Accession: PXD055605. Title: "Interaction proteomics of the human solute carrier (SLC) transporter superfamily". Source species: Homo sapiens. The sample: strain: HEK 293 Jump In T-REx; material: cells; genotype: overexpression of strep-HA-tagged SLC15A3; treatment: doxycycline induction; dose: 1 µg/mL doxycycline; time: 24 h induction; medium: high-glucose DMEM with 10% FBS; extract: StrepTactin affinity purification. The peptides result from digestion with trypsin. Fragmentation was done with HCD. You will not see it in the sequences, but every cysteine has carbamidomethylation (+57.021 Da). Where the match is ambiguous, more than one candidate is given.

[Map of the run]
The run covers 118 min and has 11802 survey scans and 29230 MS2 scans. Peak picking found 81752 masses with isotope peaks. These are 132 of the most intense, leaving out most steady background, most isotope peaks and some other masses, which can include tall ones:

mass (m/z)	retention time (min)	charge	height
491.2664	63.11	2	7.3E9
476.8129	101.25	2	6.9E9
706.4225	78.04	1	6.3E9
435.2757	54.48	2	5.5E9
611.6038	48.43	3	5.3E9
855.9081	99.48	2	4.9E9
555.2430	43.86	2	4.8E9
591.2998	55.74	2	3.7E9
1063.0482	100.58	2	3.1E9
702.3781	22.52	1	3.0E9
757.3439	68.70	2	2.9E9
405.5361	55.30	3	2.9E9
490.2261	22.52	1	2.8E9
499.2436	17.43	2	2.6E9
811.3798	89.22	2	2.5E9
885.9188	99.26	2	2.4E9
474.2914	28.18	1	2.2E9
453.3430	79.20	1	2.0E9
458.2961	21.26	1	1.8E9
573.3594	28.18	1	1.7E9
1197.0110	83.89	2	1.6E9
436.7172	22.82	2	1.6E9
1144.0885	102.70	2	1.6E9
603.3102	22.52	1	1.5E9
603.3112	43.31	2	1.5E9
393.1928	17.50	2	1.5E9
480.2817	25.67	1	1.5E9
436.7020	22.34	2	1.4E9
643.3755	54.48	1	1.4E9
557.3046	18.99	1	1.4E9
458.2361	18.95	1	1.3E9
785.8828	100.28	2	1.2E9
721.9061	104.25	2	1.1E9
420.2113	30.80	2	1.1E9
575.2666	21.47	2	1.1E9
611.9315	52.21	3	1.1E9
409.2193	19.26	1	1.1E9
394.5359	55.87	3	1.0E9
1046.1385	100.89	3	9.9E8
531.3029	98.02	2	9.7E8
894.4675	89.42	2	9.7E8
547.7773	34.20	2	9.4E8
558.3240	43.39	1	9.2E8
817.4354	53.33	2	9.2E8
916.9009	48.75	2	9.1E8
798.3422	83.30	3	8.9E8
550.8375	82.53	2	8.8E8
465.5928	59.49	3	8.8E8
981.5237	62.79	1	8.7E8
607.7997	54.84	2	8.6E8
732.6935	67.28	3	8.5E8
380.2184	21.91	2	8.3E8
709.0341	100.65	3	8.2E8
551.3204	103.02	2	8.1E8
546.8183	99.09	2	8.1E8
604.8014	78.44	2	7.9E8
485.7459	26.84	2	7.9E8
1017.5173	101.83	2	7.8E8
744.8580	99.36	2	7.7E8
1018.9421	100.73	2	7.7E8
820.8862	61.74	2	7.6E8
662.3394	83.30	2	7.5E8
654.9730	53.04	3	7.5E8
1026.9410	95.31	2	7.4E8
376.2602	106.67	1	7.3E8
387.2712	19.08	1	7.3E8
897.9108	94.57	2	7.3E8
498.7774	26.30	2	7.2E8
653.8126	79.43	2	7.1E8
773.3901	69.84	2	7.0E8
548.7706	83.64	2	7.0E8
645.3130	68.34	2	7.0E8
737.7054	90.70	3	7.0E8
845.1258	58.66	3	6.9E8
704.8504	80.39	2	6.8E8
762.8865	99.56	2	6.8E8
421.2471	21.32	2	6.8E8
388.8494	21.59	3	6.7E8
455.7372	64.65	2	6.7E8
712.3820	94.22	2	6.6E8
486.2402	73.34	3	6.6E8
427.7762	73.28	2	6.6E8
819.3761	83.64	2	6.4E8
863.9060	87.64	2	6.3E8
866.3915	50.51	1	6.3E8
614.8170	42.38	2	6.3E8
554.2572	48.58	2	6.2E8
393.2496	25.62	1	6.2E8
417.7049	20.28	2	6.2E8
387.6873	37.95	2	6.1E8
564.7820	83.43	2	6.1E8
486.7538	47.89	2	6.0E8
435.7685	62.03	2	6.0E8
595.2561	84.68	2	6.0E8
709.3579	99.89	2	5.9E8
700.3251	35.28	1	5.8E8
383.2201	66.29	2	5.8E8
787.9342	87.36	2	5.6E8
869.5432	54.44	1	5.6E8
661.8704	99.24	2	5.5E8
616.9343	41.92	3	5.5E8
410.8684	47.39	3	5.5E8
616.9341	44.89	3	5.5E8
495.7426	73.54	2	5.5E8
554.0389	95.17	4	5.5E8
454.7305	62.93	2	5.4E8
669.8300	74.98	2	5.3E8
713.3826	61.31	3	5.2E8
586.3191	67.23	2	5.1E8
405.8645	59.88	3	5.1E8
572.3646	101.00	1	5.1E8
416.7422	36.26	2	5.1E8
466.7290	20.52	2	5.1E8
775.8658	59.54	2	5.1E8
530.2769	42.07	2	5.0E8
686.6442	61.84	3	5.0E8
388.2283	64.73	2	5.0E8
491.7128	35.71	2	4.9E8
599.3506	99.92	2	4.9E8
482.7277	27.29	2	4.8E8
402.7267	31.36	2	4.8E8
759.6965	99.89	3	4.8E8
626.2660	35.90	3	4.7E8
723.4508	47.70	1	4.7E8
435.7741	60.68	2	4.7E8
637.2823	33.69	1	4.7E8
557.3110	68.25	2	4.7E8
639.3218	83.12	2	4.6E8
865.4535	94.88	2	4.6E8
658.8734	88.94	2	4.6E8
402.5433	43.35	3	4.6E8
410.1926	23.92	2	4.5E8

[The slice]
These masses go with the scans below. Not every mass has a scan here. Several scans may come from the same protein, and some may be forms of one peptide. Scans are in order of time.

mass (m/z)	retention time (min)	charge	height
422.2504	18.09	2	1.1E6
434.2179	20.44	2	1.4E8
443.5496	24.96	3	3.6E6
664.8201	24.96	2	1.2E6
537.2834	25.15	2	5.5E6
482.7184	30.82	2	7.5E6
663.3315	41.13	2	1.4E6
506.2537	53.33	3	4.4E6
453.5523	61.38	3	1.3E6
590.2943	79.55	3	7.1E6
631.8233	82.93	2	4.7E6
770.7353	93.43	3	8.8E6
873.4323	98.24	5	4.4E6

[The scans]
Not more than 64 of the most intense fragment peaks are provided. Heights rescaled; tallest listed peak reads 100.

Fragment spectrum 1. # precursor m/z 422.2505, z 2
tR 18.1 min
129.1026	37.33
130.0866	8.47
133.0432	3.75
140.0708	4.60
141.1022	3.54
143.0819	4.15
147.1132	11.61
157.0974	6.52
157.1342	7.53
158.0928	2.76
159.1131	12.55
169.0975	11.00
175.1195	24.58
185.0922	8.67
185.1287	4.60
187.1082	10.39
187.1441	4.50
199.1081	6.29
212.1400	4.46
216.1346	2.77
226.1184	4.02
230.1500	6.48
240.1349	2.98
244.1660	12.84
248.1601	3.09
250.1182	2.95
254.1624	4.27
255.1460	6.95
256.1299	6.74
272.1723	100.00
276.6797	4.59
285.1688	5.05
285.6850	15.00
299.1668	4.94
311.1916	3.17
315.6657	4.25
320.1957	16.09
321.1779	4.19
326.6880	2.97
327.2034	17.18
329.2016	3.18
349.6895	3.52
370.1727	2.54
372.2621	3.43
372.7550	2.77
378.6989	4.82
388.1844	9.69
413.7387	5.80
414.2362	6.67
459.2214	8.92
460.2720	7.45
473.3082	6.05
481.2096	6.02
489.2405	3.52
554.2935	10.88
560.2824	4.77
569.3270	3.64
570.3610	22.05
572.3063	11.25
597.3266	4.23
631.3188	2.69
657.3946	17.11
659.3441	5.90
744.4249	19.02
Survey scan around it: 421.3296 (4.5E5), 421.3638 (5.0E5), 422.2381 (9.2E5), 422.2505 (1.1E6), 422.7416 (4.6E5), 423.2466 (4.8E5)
Assigned peaks: 147.1132 -> y1; 244.1660 -> y2; 372.2621 -> y3; 473.3082 -> y4; 570.3610 -> y5; 285.6850 -> y5++; 657.3946 -> y6; 329.2016 -> y6++; 744.4249 -> y7; 187.1082 -> b2; 129.1026 -> y1-H2O; 130.0866 -> y1-NH3; 276.6797 -> y5-H2O++; 320.1957 -> y6-H2O++; 169.0975 -> b2-H2O; 256.1299 -> b3-H2O; 159.1131 -> a2; 413.7387 -> parent-NH3++; 327.2034 -> int. PTK; 414.2362 -> int. SPTK
Potential peptides:
1. VSSPTKPK	confident, 99%
From: General transcription factor 3C polypeptide 2 (GTF3C2, Q8WUA4)

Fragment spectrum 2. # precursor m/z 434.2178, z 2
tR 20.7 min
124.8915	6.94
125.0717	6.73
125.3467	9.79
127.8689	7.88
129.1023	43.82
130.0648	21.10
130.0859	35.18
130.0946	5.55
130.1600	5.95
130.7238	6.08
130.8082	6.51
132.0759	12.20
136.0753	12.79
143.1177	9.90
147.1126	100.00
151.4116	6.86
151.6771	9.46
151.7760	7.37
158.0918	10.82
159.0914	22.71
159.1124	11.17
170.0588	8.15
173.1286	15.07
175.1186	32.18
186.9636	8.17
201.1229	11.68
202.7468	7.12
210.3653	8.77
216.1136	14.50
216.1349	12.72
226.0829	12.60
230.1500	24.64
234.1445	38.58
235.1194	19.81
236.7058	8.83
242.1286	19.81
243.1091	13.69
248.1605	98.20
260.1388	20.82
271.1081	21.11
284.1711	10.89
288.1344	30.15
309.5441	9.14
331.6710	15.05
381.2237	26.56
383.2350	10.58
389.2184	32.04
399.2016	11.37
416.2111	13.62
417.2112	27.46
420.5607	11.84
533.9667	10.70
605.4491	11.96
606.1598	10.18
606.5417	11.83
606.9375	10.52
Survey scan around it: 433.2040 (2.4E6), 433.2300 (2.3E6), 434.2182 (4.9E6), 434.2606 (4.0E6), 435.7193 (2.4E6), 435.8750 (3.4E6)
Assigned peaks: no assignments
Potential peptides: unidentified

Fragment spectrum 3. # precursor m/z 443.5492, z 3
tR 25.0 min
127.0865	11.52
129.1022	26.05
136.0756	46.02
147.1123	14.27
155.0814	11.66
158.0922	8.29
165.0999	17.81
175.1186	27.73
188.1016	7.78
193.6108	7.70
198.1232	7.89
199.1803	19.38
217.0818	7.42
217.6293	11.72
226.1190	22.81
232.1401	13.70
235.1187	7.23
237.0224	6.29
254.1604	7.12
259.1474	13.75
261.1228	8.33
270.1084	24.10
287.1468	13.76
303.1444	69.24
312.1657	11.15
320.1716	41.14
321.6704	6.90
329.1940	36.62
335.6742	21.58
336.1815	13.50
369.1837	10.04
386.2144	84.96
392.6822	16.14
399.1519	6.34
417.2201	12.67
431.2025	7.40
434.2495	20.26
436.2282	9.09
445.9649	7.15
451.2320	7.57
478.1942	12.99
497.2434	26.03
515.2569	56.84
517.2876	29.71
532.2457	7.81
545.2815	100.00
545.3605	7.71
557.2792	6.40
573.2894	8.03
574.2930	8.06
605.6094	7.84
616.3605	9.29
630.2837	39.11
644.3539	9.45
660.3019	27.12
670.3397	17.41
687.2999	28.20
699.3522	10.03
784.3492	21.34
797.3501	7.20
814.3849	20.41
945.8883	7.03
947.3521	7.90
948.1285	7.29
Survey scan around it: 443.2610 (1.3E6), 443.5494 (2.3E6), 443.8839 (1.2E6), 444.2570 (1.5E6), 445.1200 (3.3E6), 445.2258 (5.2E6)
Assigned peaks: 175.1186 -> y1; 232.1401 -> y2; 329.1940 -> y3; 165.0999 -> y3++; 386.2144 -> y4; 193.6108 -> y4++; 515.2569 -> y5; 630.2837 -> y6; 687.2999 -> y7; 392.6822 -> y8++; 320.1716 -> b2; 417.2201 -> b3; 545.2815 -> b4; 321.6704 -> b5++; 699.3522 -> b6; 814.3849 -> b7; 158.0922 -> y1-NH3; 312.1657 -> y3-NH3; 369.1837 -> y4-NH3; 497.2434 -> y5-H2O; 303.1444 -> b2-NH3; 797.3501 -> b7-NH3; 517.2876 -> a4; 127.0865 -> int. PG-CO; 155.0814 -> int. PG; 198.1232 -> int. PQ-CO; 226.1190 -> int. PQ; 254.1604 -> int. RP; 270.1084 -> int. PGD; 399.1519 -> int. PGDE; 136.0756 -> Imm-Y
Potential peptides:
1. YRPQPGDEGPGR	confident, 99%
From: DnaJ homolog subfamily C member 25 (DNAJC25, Q9H1X3)

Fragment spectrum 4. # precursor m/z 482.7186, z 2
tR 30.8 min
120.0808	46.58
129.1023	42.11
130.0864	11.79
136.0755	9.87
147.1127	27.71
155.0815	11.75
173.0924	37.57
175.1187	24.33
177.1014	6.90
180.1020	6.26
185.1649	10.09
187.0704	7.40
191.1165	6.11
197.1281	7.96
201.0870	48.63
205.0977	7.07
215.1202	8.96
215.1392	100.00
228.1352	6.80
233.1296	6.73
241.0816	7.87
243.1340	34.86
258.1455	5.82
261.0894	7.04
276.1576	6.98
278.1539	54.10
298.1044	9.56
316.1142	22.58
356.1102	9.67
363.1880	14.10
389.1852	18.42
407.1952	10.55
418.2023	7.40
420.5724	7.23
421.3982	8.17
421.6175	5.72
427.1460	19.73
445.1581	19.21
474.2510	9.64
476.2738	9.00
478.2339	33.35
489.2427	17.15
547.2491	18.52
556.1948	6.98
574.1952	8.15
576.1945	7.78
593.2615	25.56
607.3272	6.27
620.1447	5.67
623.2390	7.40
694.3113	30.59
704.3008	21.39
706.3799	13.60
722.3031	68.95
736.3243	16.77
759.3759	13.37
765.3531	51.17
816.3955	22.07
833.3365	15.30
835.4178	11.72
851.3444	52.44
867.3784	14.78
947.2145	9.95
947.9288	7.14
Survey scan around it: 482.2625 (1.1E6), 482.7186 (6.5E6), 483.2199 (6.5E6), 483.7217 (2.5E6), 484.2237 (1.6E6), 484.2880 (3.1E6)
Assigned peaks: 147.1127 -> y1; 278.1539 -> y2; 407.1952 -> y3; 478.2339 -> y4; 593.2615 -> y5; 722.3031 -> y6; 851.3444 -> y7; 243.1340 -> b2; 129.1023 -> y1-H2O; 130.0864 -> y1-NH3; 389.1852 -> y3-H2O; 833.3365 -> y7-H2O; 215.1392 -> a2; 298.1044 -> int. EDA-H2O; 316.1142 -> int. EDA; 445.1581 -> int. EEDA
Potential peptides:
1. LEEDAEMK	confident, 99%
From: Lupus La protein (SSB, P05455)

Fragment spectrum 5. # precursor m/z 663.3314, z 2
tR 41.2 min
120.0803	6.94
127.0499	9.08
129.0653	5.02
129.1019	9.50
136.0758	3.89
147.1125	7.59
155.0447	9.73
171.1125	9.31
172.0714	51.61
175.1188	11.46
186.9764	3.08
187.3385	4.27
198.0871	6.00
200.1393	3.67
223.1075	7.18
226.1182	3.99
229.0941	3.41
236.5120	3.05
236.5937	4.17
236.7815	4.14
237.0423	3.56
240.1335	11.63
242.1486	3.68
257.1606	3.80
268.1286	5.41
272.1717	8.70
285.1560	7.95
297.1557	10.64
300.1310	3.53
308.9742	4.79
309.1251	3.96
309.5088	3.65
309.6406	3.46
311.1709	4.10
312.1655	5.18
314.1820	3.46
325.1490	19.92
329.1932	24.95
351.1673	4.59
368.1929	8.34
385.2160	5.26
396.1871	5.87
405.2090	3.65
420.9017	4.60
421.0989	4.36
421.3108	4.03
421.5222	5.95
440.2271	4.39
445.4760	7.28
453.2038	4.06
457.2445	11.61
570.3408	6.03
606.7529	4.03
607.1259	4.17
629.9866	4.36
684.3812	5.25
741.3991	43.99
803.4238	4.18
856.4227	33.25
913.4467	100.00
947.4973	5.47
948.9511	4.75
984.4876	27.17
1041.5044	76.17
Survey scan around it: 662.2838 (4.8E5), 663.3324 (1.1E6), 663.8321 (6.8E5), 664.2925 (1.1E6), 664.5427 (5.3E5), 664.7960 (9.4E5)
Assigned peaks: no assignments
Potential peptides: unidentified

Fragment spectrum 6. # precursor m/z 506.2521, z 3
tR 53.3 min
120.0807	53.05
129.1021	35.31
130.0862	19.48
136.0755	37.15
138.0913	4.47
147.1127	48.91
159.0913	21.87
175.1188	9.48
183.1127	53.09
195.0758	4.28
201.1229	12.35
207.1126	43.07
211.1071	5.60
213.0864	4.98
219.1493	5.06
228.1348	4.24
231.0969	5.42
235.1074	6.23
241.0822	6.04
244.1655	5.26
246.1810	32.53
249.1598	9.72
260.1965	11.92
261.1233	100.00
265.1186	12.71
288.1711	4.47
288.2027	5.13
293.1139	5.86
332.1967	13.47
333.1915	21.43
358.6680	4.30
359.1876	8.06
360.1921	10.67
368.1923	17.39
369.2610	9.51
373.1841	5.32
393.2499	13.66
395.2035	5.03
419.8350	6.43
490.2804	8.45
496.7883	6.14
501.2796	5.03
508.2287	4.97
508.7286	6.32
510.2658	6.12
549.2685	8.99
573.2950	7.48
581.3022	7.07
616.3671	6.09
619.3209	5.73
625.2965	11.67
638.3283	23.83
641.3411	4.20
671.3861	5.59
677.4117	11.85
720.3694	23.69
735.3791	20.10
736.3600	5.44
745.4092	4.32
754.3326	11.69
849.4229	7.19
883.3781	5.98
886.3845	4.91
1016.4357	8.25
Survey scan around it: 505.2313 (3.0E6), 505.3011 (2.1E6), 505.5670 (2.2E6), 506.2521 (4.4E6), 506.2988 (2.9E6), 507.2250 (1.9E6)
Assigned peaks: 147.1127 -> y1; 260.1965 -> y2; 244.1655 -> y4++; 616.3671 -> y5; 745.4092 -> y6; 573.2950 -> y9++; 129.1021 -> y1-H2O; 130.0862 -> y1-NH3; 241.0822 -> b2-H2O; 510.2658 -> b4-H2O; 625.2965 -> b5-H2O; 754.3326 -> b6-H2O; 883.3781 -> b7-H2O; 231.0969 -> a2
Potential peptides:
1. EEIRDEEENIIK	confident, 99%
From: DnaJ homolog subfamily C member 25 (DNAJC25, Q9H1X3)

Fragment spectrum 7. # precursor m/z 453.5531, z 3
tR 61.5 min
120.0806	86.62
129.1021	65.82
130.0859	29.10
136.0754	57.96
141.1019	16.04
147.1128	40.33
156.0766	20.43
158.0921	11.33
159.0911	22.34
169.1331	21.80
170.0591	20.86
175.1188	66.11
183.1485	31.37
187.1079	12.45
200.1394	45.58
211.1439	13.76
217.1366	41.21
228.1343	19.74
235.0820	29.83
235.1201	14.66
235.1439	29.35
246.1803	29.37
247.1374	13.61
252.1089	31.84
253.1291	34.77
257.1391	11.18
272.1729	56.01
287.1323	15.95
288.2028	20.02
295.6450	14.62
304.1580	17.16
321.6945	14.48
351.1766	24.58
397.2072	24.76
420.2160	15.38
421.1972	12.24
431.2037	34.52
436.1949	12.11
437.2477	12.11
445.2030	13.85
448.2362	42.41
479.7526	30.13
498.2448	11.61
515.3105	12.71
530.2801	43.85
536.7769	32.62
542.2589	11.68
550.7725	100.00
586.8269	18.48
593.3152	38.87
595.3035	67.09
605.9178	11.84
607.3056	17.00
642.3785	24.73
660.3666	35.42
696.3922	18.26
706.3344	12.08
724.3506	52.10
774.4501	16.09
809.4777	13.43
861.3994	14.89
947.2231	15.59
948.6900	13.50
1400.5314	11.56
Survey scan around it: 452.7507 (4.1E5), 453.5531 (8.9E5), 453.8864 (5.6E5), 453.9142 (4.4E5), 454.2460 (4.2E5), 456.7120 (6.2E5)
Assigned peaks: 175.1188 -> y1; 288.2028 -> y2; 448.2362 -> y3; 595.3035 -> y4; 724.3506 -> y5; 861.3994 -> y6; 431.2037 -> y6++; 252.1089 -> b2; 351.1766 -> b3; 498.2448 -> b4; 158.0921 -> y1-NH3; 706.3344 -> y5-H2O; 235.0820 -> b2-NH3; 120.0806 -> Imm-F
Potential peptides:
1. NHVFHEFCIR	confident, 99%
From: E3 ubiquitin ligase RNF121 (RNF121, Q9H920) (or a close relative)

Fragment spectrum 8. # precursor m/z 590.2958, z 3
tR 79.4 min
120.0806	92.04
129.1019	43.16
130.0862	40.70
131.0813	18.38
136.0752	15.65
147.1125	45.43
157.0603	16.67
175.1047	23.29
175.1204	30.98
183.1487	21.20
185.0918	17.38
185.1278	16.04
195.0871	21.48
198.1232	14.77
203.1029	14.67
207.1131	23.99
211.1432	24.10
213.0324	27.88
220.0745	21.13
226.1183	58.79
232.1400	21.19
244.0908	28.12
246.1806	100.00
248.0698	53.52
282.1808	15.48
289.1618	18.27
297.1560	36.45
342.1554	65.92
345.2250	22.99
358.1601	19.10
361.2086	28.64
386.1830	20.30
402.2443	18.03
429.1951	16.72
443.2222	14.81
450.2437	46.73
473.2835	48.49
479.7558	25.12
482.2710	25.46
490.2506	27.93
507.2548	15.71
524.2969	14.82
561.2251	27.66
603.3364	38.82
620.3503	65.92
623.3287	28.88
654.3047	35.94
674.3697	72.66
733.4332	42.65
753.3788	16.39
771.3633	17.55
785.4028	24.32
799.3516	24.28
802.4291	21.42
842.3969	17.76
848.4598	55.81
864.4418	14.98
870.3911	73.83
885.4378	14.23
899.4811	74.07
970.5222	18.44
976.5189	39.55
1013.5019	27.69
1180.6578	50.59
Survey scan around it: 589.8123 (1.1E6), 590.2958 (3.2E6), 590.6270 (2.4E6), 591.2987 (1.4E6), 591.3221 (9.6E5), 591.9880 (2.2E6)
Assigned peaks: 147.1125 -> y1; 246.1806 -> y2; 361.2086 -> y3; 490.2506 -> y4; 603.3364 -> y5; 674.3697 -> y6; 802.4291 -> y7; 899.4811 -> y8; 450.2437 -> y8++; 970.5222 -> y9; 1180.6578 -> y11; 248.0698 -> b2; 799.3516 -> b7; 870.3911 -> b8; 129.1019 -> y1-H2O; 130.0862 -> y1-NH3; 785.4028 -> y7-NH3; 220.0745 -> a2; 771.3633 -> a7; 842.3969 -> a8; 183.1487 -> int. PL-CO; 185.1278 -> int. LA; 195.0871 -> int. GH; 198.1232 -> int. PQ-CO; 211.1432 -> int. PL; 226.1183 -> int. PQ; 282.1808 -> int. PLA; 297.1560 -> int. APQ; 342.1554 -> int. FGH; 358.1601 -> int. LED; 429.1951 -> int. ALED; 654.3047 -> int. PQALED; 120.0806 -> Imm-F
Potential peptides:
1. SCFGHPLAPQALEDVK	confident, 99%
From: Mitochondrial Rho GTPase 2 (RHOT2, Q8IXI1)

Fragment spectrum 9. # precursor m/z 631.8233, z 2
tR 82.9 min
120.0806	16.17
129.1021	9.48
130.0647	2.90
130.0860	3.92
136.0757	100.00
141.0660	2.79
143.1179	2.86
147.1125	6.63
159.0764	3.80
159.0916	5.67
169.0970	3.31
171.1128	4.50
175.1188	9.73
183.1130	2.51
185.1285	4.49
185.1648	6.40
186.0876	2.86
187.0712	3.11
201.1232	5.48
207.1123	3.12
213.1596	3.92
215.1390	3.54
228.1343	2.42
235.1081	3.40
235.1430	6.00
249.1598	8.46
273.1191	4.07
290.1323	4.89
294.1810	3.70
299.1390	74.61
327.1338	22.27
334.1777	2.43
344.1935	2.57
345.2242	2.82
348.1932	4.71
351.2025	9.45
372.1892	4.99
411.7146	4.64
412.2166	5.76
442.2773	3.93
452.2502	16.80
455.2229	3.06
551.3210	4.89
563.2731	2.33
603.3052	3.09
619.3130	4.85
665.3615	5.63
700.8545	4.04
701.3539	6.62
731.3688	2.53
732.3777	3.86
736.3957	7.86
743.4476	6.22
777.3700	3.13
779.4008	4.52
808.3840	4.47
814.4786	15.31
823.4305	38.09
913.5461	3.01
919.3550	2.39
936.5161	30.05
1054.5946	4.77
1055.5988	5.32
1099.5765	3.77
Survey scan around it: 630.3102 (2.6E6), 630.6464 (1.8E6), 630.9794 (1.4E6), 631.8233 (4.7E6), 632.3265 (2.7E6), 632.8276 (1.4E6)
Assigned peaks: 147.1125 -> y1; 294.1810 -> y2; 351.2025 -> y3; 452.2502 -> y4; 551.3210 -> y5; 665.3615 -> y6; 736.3957 -> y7; 823.4305 -> y8; 412.2166 -> y8++; 936.5161 -> y9; 1099.5765 -> y10; 327.1338 -> b2; 129.1021 -> y1-H2O; 130.0860 -> y1-NH3; 334.1777 -> y3-NH3; 299.1390 -> a2; 141.0660 -> int. SA-H2O; 159.0764 -> int. SA; 183.1130 -> int. IS-H2O; 186.0876 -> int. AN; 201.1232 -> int. IS; 273.1191 -> int. SAN; 372.1892 -> int. SANV; 120.0806 -> Imm-F; 136.0757 -> Imm-Y
Potential peptides:
1. YYISANVTGFK	confident, 99%
From: Ceramide glucosyltransferase (UGCG, Q16739)

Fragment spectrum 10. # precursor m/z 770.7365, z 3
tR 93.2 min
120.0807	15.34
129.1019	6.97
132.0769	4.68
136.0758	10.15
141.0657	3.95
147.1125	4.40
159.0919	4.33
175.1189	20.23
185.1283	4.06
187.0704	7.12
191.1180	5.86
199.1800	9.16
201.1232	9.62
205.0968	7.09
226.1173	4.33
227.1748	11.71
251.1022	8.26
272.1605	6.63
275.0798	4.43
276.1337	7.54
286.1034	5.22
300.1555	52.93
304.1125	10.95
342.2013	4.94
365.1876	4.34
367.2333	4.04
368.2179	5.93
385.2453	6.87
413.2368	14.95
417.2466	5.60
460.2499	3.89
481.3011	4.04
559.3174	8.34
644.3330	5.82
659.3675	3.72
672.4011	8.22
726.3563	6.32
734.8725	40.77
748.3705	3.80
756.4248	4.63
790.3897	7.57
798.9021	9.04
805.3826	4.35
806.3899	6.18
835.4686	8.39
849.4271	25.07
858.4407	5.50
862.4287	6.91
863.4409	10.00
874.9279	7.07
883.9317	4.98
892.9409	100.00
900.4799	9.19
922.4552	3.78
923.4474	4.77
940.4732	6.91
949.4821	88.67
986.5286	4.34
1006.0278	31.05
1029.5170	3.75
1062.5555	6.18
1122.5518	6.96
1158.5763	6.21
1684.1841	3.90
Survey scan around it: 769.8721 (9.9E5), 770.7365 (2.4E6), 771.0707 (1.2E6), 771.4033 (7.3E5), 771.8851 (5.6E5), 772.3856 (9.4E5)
Assigned peaks: 175.1189 -> y1; 417.2466 -> y3; 659.3675 -> y5; 756.4248 -> y6; 900.4799 -> y8; 1029.5170 -> y9; 1158.5763 -> y10; 734.8725 -> y13++; 798.9021 -> y14++; 849.4271 -> y15++; 892.9409 -> y16++; 949.4821 -> y17++; 1006.0278 -> y18++; 1062.5555 -> y19++; 187.0704 -> b2; 300.1555 -> b3; 413.2368 -> b4; 726.3563 -> y13-NH3++; 790.3897 -> y14-NH3++; 883.9317 -> y16-H2O++; 940.4732 -> y17-H2O++; 272.1605 -> a3; 385.2453 -> a4; 199.1800 -> int. LL-CO; 201.1232 -> int. LS; 226.1173 -> int. QP; 227.1748 -> int. LL; 342.2013 -> int. DLL
Potential peptides:
1. ADLLLSTQPGREEGSPLELER	confident, 99%
From: Amino acid transporter heavy chain SLC3A2 (SLC3A2, P08195)

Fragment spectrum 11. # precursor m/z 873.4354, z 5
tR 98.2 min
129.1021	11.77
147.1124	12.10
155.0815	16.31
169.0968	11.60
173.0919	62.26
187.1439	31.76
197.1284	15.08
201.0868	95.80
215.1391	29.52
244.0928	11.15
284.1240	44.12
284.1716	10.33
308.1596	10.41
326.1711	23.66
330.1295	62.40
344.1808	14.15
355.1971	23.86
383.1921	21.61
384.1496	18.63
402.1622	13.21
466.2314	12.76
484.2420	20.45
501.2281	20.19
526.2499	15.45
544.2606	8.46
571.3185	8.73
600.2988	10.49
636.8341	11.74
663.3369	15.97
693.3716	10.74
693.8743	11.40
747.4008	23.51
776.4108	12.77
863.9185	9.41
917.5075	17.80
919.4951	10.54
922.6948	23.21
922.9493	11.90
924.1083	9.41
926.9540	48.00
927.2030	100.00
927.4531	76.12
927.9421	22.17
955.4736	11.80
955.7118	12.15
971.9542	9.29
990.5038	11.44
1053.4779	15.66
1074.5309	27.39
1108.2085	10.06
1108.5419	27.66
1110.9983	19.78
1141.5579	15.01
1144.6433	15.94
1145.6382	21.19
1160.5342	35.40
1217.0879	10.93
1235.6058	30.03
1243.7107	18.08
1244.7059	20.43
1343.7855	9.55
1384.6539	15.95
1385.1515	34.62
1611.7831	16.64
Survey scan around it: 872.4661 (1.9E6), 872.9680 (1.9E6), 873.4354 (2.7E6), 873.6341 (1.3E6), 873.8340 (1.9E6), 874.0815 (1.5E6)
Assigned peaks: 147.1124 -> y1; 284.1716 -> y2; 863.9185 -> y14++; 971.9542 -> y16++; 1053.4779 -> y17++; 1110.9983 -> y18++; 1160.5342 -> y19++; 1384.6539 -> y23++; 1074.5309 -> y27+++; 1108.2085 -> y28+++; 1235.6058 -> y32+++; 201.0868 -> b2; 330.1295 -> b3; 544.2606 -> b5; 129.1021 -> y1-H2O; 526.2499 -> b5-H2O; 173.0919 -> a2; 284.1240 -> int. PAD; 326.1711 -> int. EIT-H2O; 344.1808 -> int. EIT; 355.1971 -> int. PEK; 383.1921 -> int. PADV; 484.2420 -> int. PADVT; 1108.5419 -> y28+++ iso1; 1385.1515 -> y23++ iso1
Potential peptides:
1. AEEITIPADVTPEKVPTHIVDYSEAEQTDEELREEIHK isolated at M+2	fairly confident, 90%
From: Mitochondrial Rho GTPase 2 (RHOT2, Q8IXI1)

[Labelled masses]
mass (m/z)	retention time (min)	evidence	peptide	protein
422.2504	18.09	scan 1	VSSPTKPK	GTF3C2
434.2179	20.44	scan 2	unassigned	-
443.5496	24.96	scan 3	YRPQPGDEGPGR	DNAJC25
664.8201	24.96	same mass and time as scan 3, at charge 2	YRPQPGDEGPGR	DNAJC25
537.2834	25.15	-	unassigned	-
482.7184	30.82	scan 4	LEEDAEMK	SSB
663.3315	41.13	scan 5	unassigned	-
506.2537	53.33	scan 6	EEIRDEEENIIK	DNAJC25
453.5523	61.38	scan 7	NHVFHEFCIR	RNF121 (or a close relative)
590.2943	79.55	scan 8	SCFGHPLAPQALEDVK	RHOT2
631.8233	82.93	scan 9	YYISANVTGFK	UGCG
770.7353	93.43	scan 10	ADLLLSTQPGREEGSPLELER	SLC3A2
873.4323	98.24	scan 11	AEEITIPADVTPEKVPTHIVDYSEAEQTDEELREEIHK isolated at M+2	RHOT2

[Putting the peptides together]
- Scans 3 and 6: 2 peptides of DnaJ homolog subfamily C member 25 (DNAJC25, Q9H1X3). These scans cover residues 81-92 and 212-223 of its 360 residues.
- Scans 8 and 11: 2 peptides of Mitochondrial Rho GTPase 2 (RHOT2, Q8IXI1). These scans cover residues 37-74 and 215-230 of its 618 residues.